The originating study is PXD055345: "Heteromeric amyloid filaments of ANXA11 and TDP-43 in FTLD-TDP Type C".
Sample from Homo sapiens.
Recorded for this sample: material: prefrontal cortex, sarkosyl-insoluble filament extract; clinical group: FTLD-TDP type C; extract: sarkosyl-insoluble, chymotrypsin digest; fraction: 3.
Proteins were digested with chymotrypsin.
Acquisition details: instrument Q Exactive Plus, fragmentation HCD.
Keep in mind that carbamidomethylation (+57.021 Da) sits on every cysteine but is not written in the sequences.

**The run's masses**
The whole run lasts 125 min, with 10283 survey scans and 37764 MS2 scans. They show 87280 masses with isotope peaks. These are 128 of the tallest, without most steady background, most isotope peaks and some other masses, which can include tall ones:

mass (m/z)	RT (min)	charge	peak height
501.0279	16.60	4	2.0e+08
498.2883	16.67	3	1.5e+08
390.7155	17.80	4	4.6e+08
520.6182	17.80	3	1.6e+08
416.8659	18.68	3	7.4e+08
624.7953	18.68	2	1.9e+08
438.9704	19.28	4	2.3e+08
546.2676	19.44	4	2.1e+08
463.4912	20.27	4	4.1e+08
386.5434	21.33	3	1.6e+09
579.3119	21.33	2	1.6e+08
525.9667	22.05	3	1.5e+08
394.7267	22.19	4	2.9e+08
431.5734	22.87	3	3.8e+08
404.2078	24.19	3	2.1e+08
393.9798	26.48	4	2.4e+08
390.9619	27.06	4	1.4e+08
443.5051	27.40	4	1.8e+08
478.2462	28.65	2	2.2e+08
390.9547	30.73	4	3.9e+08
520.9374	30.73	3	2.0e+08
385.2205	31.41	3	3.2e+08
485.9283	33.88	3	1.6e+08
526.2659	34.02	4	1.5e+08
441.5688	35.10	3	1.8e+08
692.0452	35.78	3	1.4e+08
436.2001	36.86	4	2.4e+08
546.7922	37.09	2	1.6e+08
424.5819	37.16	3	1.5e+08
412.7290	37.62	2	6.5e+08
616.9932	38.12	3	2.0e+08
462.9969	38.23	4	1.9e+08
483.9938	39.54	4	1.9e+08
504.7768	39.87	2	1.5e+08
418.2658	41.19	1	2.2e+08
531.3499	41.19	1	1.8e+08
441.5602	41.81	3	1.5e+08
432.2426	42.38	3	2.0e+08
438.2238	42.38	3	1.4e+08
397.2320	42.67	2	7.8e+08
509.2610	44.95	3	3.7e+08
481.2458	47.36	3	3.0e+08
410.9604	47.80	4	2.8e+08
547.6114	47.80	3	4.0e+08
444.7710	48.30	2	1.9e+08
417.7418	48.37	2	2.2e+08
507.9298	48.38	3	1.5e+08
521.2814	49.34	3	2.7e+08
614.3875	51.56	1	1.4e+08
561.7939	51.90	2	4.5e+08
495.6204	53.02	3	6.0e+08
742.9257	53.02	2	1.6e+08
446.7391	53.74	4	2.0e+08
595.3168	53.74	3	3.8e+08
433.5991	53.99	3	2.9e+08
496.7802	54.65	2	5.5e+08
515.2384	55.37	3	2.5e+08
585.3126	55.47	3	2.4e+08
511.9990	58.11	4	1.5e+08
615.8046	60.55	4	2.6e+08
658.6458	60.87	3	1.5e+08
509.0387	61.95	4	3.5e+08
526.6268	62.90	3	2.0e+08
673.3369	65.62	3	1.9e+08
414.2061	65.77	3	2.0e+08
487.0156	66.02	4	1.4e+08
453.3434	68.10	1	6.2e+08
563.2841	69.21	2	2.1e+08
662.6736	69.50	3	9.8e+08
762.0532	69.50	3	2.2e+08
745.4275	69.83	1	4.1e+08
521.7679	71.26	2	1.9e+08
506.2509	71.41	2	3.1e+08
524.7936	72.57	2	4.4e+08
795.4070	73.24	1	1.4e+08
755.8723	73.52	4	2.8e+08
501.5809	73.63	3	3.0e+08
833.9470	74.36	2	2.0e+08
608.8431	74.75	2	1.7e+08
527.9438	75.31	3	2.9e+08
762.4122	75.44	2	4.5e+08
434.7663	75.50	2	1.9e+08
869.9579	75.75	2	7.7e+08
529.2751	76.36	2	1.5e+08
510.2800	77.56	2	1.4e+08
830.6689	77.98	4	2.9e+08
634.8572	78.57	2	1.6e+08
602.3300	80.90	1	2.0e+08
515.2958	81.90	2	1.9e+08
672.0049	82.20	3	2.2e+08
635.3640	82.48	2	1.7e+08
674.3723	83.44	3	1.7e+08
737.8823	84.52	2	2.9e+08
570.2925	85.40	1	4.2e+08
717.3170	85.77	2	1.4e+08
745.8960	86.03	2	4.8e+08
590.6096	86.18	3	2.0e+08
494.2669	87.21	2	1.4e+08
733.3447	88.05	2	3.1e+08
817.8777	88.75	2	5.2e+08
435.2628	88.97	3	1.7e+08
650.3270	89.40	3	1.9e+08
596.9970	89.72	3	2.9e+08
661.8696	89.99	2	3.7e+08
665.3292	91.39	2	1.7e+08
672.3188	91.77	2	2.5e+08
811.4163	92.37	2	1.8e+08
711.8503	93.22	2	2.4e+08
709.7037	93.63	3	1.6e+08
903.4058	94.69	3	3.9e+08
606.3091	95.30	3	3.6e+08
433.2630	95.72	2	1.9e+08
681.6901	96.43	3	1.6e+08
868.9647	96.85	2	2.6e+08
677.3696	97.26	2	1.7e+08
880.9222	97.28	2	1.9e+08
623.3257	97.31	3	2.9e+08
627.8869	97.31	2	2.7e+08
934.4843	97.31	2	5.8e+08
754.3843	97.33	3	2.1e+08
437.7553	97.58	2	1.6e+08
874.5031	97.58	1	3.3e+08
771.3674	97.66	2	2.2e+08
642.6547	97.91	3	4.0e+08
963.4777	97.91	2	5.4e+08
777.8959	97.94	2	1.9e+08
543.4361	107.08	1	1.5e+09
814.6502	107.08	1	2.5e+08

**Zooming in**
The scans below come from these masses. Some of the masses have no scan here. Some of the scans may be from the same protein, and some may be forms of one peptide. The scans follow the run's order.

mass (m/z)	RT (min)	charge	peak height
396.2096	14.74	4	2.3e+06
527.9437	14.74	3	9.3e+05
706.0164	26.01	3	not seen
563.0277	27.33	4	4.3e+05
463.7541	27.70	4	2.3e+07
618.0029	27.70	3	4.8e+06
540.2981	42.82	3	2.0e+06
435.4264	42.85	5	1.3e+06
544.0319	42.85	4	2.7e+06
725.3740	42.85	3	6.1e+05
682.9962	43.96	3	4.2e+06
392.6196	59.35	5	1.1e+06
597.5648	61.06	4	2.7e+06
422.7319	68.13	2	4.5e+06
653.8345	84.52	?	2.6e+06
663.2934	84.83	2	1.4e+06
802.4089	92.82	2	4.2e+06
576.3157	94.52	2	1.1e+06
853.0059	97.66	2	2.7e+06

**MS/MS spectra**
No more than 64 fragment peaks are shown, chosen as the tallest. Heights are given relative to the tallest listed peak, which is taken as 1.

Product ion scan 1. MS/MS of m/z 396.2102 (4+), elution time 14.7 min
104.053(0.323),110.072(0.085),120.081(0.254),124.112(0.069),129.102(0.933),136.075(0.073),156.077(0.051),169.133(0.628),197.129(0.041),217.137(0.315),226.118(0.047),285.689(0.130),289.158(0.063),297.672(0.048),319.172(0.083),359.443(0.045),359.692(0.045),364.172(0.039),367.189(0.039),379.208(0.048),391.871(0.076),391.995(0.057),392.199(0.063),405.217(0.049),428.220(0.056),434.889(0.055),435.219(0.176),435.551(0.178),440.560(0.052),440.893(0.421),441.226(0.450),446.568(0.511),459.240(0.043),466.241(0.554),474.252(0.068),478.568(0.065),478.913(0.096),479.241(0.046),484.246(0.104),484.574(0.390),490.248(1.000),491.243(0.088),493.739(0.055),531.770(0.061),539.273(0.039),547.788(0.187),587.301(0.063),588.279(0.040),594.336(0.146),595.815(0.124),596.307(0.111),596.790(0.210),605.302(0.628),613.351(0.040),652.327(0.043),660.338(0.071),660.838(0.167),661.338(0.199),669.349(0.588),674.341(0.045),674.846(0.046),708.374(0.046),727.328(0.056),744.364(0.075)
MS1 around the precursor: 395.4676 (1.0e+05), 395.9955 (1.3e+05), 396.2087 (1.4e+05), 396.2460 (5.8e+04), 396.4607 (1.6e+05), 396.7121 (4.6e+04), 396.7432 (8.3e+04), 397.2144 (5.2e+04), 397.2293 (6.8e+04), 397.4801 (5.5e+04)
Peak identities: 379.208 y3, 466.241 y4, 594.336 y5, 297.672 y5^2, 708.374 y6, 405.217 y7^2, 547.788 y9^2, 605.302 y10^2, 669.349 y11^2, 446.568 y11^3, 490.248 y12^3, 289.158 y5-17^2, 539.273 y9-17^2, 596.790 y10-17^2, 660.338 y11-18^2, 660.838 y11-17^2, 217.137 a2, 104.053 imm(M), 120.081 imm(F), 661.338 y11-17^2 M+1
Leading candidate: LMKDRETNKSRGF [high]

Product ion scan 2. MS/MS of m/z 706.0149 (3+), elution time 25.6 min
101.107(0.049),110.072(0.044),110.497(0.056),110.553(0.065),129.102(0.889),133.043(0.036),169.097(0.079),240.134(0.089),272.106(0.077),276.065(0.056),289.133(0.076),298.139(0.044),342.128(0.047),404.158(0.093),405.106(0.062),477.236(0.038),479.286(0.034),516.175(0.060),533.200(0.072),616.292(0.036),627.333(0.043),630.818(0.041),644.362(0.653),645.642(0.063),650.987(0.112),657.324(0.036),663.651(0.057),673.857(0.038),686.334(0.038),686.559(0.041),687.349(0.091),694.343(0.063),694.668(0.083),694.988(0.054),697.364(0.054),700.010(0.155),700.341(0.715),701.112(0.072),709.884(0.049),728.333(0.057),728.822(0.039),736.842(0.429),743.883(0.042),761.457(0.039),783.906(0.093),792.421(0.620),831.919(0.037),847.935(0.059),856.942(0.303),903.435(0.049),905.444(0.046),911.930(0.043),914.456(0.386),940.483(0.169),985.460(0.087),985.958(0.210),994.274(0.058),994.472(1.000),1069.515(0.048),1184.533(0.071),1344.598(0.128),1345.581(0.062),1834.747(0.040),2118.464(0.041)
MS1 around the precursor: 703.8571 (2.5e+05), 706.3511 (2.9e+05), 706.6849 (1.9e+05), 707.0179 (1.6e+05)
Peak identities: 644.362 y5, 903.435 y8, 630.818 y11^2, 687.349 y12^2, 792.421 y14^2, 856.942 y15^2, 914.456 y16^2, 994.472 y17^2, 289.133 b2, 404.158 b3, 533.200 b4, 736.842 b13^2, 911.930 b16^2, 627.333 y5-17, 783.906 y14-17^2, 847.935 y15-18^2, 905.444 y16-18^2, 985.460 y17-18^2, 985.958 y17-17^2, 272.106 b2-17, 516.175 b4-17, 728.333 b13-17^2, 101.107 a1, 700.010 prec-18^3, 700.341 prec-17^3, 276.065 internal CD, 342.128 internal DEP, 405.106 internal CDE, 110.072 imm(H), 133.043 imm(C(cam))
Leading candidate: KCDEPILSNRSGDHRGKF [high]

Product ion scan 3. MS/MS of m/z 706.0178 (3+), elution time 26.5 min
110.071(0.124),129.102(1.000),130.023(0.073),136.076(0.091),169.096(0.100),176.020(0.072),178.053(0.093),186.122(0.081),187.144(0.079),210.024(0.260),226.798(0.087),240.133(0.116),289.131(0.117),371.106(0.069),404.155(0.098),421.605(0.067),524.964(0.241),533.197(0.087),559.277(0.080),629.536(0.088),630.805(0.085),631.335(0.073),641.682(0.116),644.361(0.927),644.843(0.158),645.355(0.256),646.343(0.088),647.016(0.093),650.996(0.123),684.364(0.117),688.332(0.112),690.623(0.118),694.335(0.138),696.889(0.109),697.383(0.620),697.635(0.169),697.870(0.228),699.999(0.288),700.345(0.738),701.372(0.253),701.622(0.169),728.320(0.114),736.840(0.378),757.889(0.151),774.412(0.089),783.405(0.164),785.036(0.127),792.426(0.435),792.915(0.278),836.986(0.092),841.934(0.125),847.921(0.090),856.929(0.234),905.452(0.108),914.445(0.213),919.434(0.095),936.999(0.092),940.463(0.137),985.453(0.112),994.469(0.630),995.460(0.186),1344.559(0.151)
Same precursor as scan 2. The peaks in common include scan 2's b4, b13^2, y5, y11^2, y14^2, y15^2, y16^2 and y17^2.
Peak identities: 644.361 y5, 630.805 y11^2, 792.426 y14^2, 856.929 y15^2, 914.445 y16^2, 994.469 y17^2, 289.131 b2, 404.155 b3, 533.197 b4, 736.840 b13^2, 783.405 y14-18^2, 847.921 y15-18^2, 905.452 y16-18^2, 985.453 y17-18^2, 728.320 b13-17^2, 699.999 prec-18^3, 700.345 prec-17^3, 110.071 imm(H)
Leading candidate: KCDEPILSNRSGDHRGKF [fairly high]

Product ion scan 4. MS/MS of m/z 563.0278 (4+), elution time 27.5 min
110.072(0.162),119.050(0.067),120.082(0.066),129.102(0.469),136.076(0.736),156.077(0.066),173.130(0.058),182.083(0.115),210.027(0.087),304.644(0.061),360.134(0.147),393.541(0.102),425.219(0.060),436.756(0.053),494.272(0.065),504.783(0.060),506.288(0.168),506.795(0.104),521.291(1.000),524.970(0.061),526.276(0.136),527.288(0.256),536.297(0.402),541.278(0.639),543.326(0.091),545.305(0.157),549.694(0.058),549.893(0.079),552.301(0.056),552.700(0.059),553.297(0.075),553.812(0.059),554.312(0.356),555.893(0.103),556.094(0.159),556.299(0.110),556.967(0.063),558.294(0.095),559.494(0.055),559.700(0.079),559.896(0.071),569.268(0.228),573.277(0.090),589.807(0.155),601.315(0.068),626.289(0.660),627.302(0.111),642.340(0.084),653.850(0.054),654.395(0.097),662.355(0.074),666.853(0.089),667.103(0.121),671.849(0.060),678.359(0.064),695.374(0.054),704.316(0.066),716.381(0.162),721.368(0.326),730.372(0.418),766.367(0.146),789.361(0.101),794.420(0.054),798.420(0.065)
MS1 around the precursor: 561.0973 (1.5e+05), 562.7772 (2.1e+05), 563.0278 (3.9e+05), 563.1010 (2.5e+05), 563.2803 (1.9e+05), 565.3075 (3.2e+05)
Peak identities: 182.083 y1, 425.219 y3, 569.268 y5, 626.289 y6, 789.361 y7, 573.277 b6, 541.278 b11^2, 589.807 b12^2, 393.541 b12^3, 730.372 b15^2, 304.644 y6-18^2, 721.368 b15-18^2, 136.076 imm(Y)
Leading candidate: GNSRSAPPTRGPPPSYGGSSRY selected as M+1 [fairly high]

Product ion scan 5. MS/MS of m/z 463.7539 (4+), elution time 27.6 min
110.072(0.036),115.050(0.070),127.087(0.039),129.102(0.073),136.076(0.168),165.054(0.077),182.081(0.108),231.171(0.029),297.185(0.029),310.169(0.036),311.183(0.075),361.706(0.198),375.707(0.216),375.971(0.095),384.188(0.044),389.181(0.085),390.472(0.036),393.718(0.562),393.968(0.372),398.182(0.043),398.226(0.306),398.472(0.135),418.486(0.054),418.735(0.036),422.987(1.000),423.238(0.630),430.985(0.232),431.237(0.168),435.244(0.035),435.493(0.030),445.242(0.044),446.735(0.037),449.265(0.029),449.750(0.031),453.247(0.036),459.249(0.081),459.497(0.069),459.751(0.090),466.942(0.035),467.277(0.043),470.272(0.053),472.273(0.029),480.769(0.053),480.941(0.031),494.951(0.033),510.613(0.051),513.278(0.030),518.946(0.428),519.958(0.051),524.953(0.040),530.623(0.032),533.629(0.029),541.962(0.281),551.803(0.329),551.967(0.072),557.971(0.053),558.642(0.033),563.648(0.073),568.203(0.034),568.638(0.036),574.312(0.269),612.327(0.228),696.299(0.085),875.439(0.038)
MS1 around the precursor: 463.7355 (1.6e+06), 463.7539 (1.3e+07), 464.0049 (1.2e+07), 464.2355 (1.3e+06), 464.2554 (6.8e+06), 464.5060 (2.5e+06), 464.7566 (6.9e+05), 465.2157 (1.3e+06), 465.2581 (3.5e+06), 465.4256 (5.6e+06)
Peak identities: 182.081 y1, 446.735 y7^2, 551.803 y9^2, 435.244 y14^4, 115.050 b2, 311.183 b6^2, 375.707 b7^2, 480.769 b9^2, 875.439 y7-17, 459.249 prec-18^4, 459.497 prec-17^4, 136.076 imm(Y), 435.493 y14^4 M+1, 459.751 prec-17^4 M+1
Leading candidate: GGPPRREPLPSRRDVY [fairly high]

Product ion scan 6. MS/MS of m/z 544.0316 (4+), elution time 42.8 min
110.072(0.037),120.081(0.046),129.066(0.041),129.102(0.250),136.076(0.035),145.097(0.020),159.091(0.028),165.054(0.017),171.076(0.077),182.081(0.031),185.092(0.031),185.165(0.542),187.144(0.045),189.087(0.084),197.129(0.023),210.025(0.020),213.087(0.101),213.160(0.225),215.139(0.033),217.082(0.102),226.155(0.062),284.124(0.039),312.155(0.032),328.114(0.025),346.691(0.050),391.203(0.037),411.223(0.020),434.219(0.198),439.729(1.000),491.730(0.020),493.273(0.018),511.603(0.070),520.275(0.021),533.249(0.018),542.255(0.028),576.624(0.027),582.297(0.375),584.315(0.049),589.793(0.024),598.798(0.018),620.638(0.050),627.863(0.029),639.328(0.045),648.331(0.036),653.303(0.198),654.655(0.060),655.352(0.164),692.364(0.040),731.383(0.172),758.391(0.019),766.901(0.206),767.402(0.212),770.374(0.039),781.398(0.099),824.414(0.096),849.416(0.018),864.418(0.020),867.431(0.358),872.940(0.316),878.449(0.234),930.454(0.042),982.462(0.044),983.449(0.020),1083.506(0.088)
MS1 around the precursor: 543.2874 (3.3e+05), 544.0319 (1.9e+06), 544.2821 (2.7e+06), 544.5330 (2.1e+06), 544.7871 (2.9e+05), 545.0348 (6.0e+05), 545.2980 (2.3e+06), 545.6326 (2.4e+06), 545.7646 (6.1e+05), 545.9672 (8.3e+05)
Peak identities: 653.303 y4, 781.398 y5, 391.203 y5^2, 878.449 y6, 439.729 y6^2, 731.383 y11^2, 766.901 y12^2, 511.603 y12^3, 824.414 y13^2, 872.940 y14^2, 582.297 y14^3, 930.454 y15^2, 620.638 y15^3, 213.160 b2, 648.331 b12^2, 758.391 y12-17^2, 411.223 b4-18, 639.328 b12-18^2, 185.165 a2, 185.092 internal PS, 187.144 internal LT-28, 189.087 internal TD-28, 197.129 internal LT-18, 213.087 internal DP, 215.139 internal LT, 217.082 internal TD, 226.155 internal PK, 284.124 internal PDA, 328.114 internal DPD, 584.315 internal PSRKD, 136.076 imm(Y), 159.091 imm(W), 767.402 y12^2 M+1
Leading candidate: VLTDPDAPSRKDPKYREW [high]

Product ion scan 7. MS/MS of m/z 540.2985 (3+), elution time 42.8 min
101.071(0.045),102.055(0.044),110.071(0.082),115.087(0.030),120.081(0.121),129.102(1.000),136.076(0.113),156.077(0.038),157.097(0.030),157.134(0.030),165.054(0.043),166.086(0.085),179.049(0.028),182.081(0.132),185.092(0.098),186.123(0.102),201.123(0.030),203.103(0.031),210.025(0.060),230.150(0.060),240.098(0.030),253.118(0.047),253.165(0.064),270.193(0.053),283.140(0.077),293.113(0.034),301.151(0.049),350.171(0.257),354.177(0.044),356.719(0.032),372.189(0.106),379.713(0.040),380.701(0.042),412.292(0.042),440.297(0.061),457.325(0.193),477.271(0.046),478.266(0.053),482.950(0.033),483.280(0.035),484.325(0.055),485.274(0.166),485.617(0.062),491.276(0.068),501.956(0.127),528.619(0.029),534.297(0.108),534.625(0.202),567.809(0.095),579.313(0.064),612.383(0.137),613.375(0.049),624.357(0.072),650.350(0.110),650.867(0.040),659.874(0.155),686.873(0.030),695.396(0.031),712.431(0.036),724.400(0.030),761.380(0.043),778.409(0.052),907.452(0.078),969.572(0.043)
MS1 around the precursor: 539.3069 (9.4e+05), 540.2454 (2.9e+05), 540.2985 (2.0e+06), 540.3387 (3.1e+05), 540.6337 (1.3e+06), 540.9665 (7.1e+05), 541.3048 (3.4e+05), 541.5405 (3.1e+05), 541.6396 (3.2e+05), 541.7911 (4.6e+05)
Peak identities: 166.086 y1, 253.118 y2, 350.171 y3, 478.266 y4, 579.313 y5, 650.350 y6, 778.409 y7, 907.452 y8, 567.809 y10^2, 624.357 y11^2, 659.874 y12^2, 482.950 y13^3, 501.956 y14^3, 301.151 b3, 372.189 b4, 485.274 b5, 712.431 b7, 356.719 b7^2, 761.380 y7-17, 380.701 y7-18^2, 650.867 y12-18^2, 283.140 b3-18, 354.177 b4-18, 534.297 prec-18^3, 534.625 prec-17^3, 157.097 internal PS-28, 185.092 internal PS, 186.123 internal GK, 230.150 internal TK, 412.292 internal AIKV, 101.071 imm(Q), 102.055 imm(E), 120.081 imm(F), 483.280 y13^3 M+1
Leading candidate: DGKAIKVEQATKPSF [high]

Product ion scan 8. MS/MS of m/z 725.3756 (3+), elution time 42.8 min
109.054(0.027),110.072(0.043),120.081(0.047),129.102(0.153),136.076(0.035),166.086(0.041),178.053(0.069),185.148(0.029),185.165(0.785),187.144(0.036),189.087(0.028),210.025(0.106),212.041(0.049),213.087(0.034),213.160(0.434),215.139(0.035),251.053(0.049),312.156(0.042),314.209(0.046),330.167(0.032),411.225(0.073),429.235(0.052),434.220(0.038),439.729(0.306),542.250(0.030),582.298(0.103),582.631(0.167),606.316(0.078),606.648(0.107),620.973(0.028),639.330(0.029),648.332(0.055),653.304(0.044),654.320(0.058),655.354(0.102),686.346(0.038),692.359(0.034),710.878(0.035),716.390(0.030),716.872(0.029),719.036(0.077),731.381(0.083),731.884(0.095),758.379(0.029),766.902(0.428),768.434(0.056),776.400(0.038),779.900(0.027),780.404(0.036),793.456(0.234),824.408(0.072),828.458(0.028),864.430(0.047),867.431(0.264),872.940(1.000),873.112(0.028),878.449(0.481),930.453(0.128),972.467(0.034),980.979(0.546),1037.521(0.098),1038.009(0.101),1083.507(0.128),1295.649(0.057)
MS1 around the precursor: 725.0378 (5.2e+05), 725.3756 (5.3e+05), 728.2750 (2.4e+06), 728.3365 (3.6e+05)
Peak identities: 653.304 y4, 878.449 y6, 439.729 y6^2, 731.381 y11^2, 766.902 y12^2, 824.408 y13^2, 872.940 y14^2, 930.453 y15^2, 980.979 y16^2, 654.320 y16^3, 1037.521 y17^2, 213.160 b2, 314.209 b3, 429.235 b4, 1295.649 b12, 648.332 b12^2, 864.430 y14-17^2, 972.467 y16-17^2, 411.225 b4-18, 185.165 a2, 719.036 prec-18^3, 187.144 internal LT-28, 213.087 internal DP, 215.139 internal LT, 312.156 internal LTD-18, 330.167 internal LTD, 136.076 imm(Y), 731.884 y11^2 M+1
Leading candidate: VLTDPDAPSRKDPKYREW selected as M+1 [high]

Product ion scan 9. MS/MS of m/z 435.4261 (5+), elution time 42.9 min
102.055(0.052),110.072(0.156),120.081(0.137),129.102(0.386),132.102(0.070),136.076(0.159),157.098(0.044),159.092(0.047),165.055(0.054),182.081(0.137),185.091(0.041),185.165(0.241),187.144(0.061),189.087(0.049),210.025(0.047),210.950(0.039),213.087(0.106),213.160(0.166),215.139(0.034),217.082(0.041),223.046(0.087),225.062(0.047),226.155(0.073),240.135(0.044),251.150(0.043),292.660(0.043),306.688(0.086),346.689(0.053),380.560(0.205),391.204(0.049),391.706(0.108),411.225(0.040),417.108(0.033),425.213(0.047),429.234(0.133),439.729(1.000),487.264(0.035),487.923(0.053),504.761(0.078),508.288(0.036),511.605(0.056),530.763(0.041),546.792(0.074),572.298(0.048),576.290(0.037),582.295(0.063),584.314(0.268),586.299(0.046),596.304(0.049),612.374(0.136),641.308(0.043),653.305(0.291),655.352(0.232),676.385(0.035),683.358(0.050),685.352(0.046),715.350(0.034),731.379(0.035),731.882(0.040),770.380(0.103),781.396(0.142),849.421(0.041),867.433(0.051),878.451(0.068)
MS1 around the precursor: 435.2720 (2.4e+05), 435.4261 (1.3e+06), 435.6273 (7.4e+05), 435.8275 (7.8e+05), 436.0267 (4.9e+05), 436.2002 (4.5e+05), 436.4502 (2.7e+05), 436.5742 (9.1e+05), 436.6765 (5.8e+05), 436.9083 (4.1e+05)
The same neutral mass as scan 6, in a different charge state and at about the same time. The peaks in common include scan 6's y4, y5, y5^2, y6, y6^2, y11^2, y12^3 and y14^3.
Peak identities: 653.305 y4, 781.396 y5, 391.204 y5^2, 878.451 y6, 439.729 y6^2, 731.379 y11^2, 487.923 y11^3, 511.605 y12^3, 582.295 y14^3, 213.160 b2, 429.234 b4, 641.308 b6, 411.225 b4-18, 185.165 a2, 157.098 internal PS-28, 185.091 internal PS, 187.144 internal LT-28, 189.087 internal TD-28, 213.087 internal DP, 215.139 internal LT, 217.082 internal TD, 226.155 internal PK, 487.264 internal SRKD, 584.314 internal PSRKD, 102.055 imm(E), 136.076 imm(Y), 159.092 imm(W), 731.882 y11^2 M+1
Leading candidate: VLTDPDAPSRKDPKYREW [fairly high]

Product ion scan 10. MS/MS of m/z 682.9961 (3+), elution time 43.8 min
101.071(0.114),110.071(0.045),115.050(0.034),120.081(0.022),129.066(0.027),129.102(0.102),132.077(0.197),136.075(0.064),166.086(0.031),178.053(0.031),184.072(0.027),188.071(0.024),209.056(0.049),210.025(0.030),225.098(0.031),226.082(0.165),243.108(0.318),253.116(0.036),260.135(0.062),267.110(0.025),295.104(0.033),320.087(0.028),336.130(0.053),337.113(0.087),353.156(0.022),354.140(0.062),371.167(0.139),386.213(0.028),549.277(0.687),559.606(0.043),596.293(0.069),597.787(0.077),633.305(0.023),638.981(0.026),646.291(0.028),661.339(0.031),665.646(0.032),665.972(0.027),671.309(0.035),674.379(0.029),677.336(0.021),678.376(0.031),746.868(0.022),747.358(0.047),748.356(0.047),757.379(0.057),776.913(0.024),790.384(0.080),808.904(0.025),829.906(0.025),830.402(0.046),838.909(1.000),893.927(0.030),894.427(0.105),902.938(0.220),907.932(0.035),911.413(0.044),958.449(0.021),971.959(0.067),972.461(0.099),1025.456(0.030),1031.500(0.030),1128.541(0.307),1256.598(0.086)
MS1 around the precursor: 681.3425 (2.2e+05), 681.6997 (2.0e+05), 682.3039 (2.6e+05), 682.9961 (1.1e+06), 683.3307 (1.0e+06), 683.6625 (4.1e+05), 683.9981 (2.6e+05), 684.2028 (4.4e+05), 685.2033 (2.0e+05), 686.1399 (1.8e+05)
Peak identities: 549.277 y4, 597.787 y10^2, 746.868 y13^2, 790.384 y14^2, 838.909 y15^2, 559.606 y15^3, 902.938 y16^2, 243.108 b2, 371.167 b3, 646.291 y5-18, 829.906 y15-18^2, 830.402 y15-17^2, 893.927 y16-18^2, 894.427 y16-17^2, 958.449 y17-17^2, 225.098 b2-18, 226.082 b2-17, 353.156 b3-18, 354.140 b3-17, 101.071 imm(Q), 136.075 imm(Y)
Leading candidate: NQQPSQGLGPRGYDPNRY [fairly high]

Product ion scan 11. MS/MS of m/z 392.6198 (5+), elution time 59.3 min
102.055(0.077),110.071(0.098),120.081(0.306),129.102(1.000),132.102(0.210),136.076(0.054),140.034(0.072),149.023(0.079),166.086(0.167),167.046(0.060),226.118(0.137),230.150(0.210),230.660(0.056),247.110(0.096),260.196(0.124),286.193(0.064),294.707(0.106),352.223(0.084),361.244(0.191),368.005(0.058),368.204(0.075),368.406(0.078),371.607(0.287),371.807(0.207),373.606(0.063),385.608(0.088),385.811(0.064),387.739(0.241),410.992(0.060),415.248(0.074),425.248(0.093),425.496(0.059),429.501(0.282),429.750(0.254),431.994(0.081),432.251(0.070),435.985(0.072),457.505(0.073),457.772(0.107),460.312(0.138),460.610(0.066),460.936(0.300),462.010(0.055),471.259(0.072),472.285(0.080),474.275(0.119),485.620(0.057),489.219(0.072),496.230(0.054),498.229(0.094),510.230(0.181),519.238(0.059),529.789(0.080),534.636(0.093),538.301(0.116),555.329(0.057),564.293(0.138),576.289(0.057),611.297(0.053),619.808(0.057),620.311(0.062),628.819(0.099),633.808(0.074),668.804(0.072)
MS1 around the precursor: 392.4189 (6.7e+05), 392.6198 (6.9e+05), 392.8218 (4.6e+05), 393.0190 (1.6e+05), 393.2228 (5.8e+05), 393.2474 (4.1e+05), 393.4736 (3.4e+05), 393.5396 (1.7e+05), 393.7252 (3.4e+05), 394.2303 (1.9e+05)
Peak identities: -
Leading candidate: none found

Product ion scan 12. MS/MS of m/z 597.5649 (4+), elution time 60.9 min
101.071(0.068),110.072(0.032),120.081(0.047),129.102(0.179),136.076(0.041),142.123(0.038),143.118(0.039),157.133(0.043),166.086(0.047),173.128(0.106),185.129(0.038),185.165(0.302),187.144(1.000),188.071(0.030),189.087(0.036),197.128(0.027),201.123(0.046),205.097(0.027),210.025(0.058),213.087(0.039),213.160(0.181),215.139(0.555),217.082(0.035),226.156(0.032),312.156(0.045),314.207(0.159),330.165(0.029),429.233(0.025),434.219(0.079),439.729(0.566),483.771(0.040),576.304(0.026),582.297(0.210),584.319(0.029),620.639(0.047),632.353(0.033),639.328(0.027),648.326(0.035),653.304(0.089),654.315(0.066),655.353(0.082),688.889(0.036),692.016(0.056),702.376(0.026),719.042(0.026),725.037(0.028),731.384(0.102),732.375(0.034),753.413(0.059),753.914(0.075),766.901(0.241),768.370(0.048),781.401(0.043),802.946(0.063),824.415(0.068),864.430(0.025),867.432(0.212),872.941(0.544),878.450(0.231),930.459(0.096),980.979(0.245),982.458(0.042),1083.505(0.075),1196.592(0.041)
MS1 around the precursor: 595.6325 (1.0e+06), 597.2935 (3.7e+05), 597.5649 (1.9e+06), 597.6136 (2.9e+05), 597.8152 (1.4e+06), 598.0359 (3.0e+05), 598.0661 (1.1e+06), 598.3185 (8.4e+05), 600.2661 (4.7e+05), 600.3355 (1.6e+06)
Relative to scan 6, the neutral mass is about 214.13 Da heavier. Recurring here: scan 6's y6^2, y11^2, y12^2, y13^2, y14^2, y14^3, y15^2 and y15^3.
Peak identities: 205.097 y1, 653.304 y4, 781.401 y5, 878.450 y6, 439.729 y6^2, 731.384 y11^2, 766.901 y12^2, 824.415 y13^2, 872.941 y14^2, 582.297 y14^3, 930.459 y15^2, 620.639 y15^3, 980.979 y16^2, 654.315 y16^3, 692.016 y17^3, 725.037 y18^3, 215.139 b2, 314.207 b3, 864.430 y14-17^2, 197.128 b2-18, 187.144 a2, 185.165 internal LV-28, 189.087 internal TD-28, 213.087 internal DP, 213.160 internal LV, 217.082 internal TD, 226.156 internal PK, 312.156 internal LTD-18, 330.165 internal LTD, 429.233 internal VLTD, 584.319 internal PSRKD, 136.076 imm(Y)
Leading candidate: TLVLTDPDAPSRKDPKYREW [high]

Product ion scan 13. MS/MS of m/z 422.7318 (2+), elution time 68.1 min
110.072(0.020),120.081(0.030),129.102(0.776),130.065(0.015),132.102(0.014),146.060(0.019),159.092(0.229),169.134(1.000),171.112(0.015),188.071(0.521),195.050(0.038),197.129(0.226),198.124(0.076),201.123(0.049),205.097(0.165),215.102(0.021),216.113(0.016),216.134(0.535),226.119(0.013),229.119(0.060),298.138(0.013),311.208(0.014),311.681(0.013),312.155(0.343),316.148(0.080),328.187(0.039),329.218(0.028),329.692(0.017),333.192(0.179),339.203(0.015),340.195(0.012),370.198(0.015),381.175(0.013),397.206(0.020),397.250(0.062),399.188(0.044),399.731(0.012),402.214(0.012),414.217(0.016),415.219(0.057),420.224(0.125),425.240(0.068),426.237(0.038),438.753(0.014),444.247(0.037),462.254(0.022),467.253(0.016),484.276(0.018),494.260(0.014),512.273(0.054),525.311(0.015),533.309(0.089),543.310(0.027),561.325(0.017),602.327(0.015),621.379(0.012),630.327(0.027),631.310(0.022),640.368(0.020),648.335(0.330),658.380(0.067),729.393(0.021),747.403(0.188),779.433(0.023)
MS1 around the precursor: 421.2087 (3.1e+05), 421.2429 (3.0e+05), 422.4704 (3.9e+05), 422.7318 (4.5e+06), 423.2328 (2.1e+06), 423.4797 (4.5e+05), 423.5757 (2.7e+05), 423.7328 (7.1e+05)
Peak identities: 205.097 y1, 333.192 y2, 420.224 y3, 533.309 y4, 648.335 y5, 747.403 y6, 197.129 b2, 312.155 b3, 425.240 b4, 512.273 b5, 640.368 b6, 402.214 y3-18, 630.327 y5-18, 631.310 y5-17, 729.393 y6-18, 494.260 b5-18, 311.681 b6-18^2, 169.134 a2, 484.276 a5, 414.217 prec-17^2, 198.124 internal SK-18, 201.123 internal LS, 215.102 internal VD, 216.134 internal SK, 229.119 internal DL, 298.138 internal DLS-18, 311.208 internal LSK-18, 316.148 internal DLS, 328.187 internal VDL, 329.218 internal LSK, 415.219 internal VDLS, 444.247 internal DLSK, 159.092 imm(W)
Leading candidate: PVDLSKW [high]

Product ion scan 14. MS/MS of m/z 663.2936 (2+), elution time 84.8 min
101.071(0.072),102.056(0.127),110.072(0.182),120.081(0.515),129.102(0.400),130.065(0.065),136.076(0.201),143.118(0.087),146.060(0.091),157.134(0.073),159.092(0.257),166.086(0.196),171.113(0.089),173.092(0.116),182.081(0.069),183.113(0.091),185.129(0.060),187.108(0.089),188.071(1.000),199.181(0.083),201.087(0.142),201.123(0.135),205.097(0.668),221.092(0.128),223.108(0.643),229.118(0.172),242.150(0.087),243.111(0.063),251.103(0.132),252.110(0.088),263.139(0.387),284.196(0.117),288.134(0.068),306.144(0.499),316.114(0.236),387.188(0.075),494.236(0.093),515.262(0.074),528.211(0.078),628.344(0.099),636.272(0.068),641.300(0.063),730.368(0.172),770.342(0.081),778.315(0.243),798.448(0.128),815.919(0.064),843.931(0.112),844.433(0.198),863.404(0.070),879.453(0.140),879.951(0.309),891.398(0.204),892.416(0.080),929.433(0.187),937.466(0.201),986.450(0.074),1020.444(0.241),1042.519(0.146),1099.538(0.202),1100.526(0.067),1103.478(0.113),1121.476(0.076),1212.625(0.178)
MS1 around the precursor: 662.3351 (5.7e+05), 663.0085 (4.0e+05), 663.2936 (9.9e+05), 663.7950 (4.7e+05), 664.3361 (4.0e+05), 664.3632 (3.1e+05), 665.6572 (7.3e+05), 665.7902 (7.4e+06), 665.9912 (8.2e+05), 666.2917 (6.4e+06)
Peak identities: 205.097 y1, 306.144 y2, 251.103 b2, 778.315 b6, 891.398 b7, 1020.444 b8, 288.134 y2-18, 1103.478 b9-18, 223.108 a2, 863.404 a7, 494.236 internal EHNL, 102.056 imm(E), 110.072 imm(H), 120.081 imm(F), 136.076 imm(Y), 159.092 imm(W)
Leading candidate: SYFEHNLETW [high]

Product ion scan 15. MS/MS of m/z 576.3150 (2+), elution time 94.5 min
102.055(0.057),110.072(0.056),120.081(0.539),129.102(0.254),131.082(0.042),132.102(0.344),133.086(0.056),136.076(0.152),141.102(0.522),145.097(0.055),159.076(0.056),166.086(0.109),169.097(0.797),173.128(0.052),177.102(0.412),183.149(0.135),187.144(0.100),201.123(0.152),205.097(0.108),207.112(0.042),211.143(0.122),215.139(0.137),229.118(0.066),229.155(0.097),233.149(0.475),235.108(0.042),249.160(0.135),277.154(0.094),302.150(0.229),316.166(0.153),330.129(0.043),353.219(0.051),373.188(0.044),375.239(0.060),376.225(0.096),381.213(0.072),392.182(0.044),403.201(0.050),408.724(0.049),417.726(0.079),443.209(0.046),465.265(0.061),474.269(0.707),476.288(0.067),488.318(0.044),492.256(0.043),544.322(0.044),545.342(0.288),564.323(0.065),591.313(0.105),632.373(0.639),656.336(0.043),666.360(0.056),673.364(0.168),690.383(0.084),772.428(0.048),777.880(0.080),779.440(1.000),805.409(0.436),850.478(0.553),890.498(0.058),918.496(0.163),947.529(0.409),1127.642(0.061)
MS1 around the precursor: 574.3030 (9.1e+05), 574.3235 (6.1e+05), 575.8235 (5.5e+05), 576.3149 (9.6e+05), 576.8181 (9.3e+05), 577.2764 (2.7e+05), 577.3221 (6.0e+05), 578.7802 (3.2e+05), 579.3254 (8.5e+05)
Peak identities: 132.102 y1, 375.239 y3, 488.318 y4, 545.342 y5, 632.373 y6, 779.440 y7, 850.478 y8, 947.529 y9, 474.269 y9^2, 205.097 b2, 302.150 b3, 373.188 b4, 465.265 y9-18^2, 177.102 a2, 141.102 internal PA-28, 169.097 internal PA, 173.128 internal IS-28, 201.123 internal IS, 207.112 internal FS-28, 235.108 internal FS, 316.166 internal FPA, 403.201 internal PAFS, 120.081 imm(F)
Leading candidate: GFPAFSGISRL [high]
Likely also present: KAYLDVDITL, 2+, precursor 575.82. Ions: 233.149 y2, 476.288 b4, 591.313 b5, 690.383 b6, 805.409 b7, 918.496 b8

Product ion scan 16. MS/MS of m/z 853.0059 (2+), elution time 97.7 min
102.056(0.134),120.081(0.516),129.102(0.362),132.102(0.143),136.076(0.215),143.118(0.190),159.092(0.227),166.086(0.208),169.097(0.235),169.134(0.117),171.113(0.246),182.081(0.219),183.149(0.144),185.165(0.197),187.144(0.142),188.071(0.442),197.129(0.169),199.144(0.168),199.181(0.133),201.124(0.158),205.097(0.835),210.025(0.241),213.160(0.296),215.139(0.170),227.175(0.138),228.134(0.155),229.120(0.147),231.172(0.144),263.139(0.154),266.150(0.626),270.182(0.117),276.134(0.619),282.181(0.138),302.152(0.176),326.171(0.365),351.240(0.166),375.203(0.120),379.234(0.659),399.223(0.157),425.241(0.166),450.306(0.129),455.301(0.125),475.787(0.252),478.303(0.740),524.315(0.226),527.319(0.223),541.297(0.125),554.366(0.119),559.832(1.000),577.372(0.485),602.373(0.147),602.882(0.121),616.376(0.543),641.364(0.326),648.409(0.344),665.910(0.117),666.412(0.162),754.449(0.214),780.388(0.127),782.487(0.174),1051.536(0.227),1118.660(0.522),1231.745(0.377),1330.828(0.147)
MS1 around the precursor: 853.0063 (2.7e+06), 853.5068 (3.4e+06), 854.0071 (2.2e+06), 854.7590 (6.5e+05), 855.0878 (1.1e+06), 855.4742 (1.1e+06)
Peak identities: 205.097 y1, 276.134 y2, 375.203 y3, 213.160 b2, 455.301 b4, 554.366 b5, 782.487 b7, 475.787 b9^2, 524.315 b10^2, 1118.660 b11, 559.832 b11^2, 1231.745 b12, 616.376 b12^2, 1330.828 b13, 665.910 b13^2, 185.165 a2, 266.150 internal APP, 270.182 internal VVA, 282.181 internal LAP, 379.234 internal LAPP, 399.223 internal VDLA, 478.303 internal PPALV, 577.372 internal PPALVV, 159.092 imm(W), 666.412 b13^2 M+1
Leading candidate: VLNKVDLAPPALVVAW [high]

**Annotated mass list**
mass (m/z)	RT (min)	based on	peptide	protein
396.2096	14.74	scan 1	LMKDRETNKSRGF	RBMX (or a close relative)
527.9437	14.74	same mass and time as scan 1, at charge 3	LMKDRETNKSRGF	RBMX (or a close relative)
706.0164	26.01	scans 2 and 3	KCDEPILSNRSGDHRGKF	PEBP1
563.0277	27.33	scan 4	GNSRSAPPTRGPPPSYGGSSRY selected as M+1	RBMX
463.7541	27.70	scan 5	GGPPRREPLPSRRDVY	RBMX (or a close relative)
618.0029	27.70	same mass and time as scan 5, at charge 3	GGPPRREPLPSRRDVY	RBMX (or a close relative)
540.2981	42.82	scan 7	DGKAIKVEQATKPSF	RBMX (or a close relative)
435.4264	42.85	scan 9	VLTDPDAPSRKDPKYREW	PEBP1
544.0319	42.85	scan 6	VLTDPDAPSRKDPKYREW	PEBP1
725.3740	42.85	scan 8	VLTDPDAPSRKDPKYREW selected as M+1	PEBP1
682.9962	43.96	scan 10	NQQPSQGLGPRGYDPNRY	GNL1
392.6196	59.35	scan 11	unlabelled	-
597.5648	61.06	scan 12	TLVLTDPDAPSRKDPKYREW	PEBP1
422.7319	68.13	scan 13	PVDLSKW	PEBP1
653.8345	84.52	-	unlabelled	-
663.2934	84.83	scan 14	SYFEHNLETW	GNL1
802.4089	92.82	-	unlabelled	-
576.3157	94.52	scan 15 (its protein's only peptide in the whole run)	GFPAFSGISRL	BLVRA (rests on one peptide)
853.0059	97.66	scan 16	VLNKVDLAPPALVVAW	GNL1

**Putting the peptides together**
- Scans 1, 4, 5 and 7: 4 peptides of RNA-binding motif protein, X chromosome (RBMX, P38159). These scans cover residues 39-51, 75-89, 191-206 and 289-310 of its 391 residues. 3 of the peptides could also come from a close relative.
- Scans 2, 3, 6, 8, 9, 12 and 13: 4 peptides of Phosphatidylethanolamine-binding protein 1 (PEBP1, P30086). These scans cover residues 2-8, 65-84 and 132-149 of its 187 residues.
- Scans 10, 14 and 16: 3 peptides of Guanine nucleotide-binding protein-like 1 (GNL1, P36915). These scans cover residues 64-81, 169-178 and 223-238 of its 607 residues.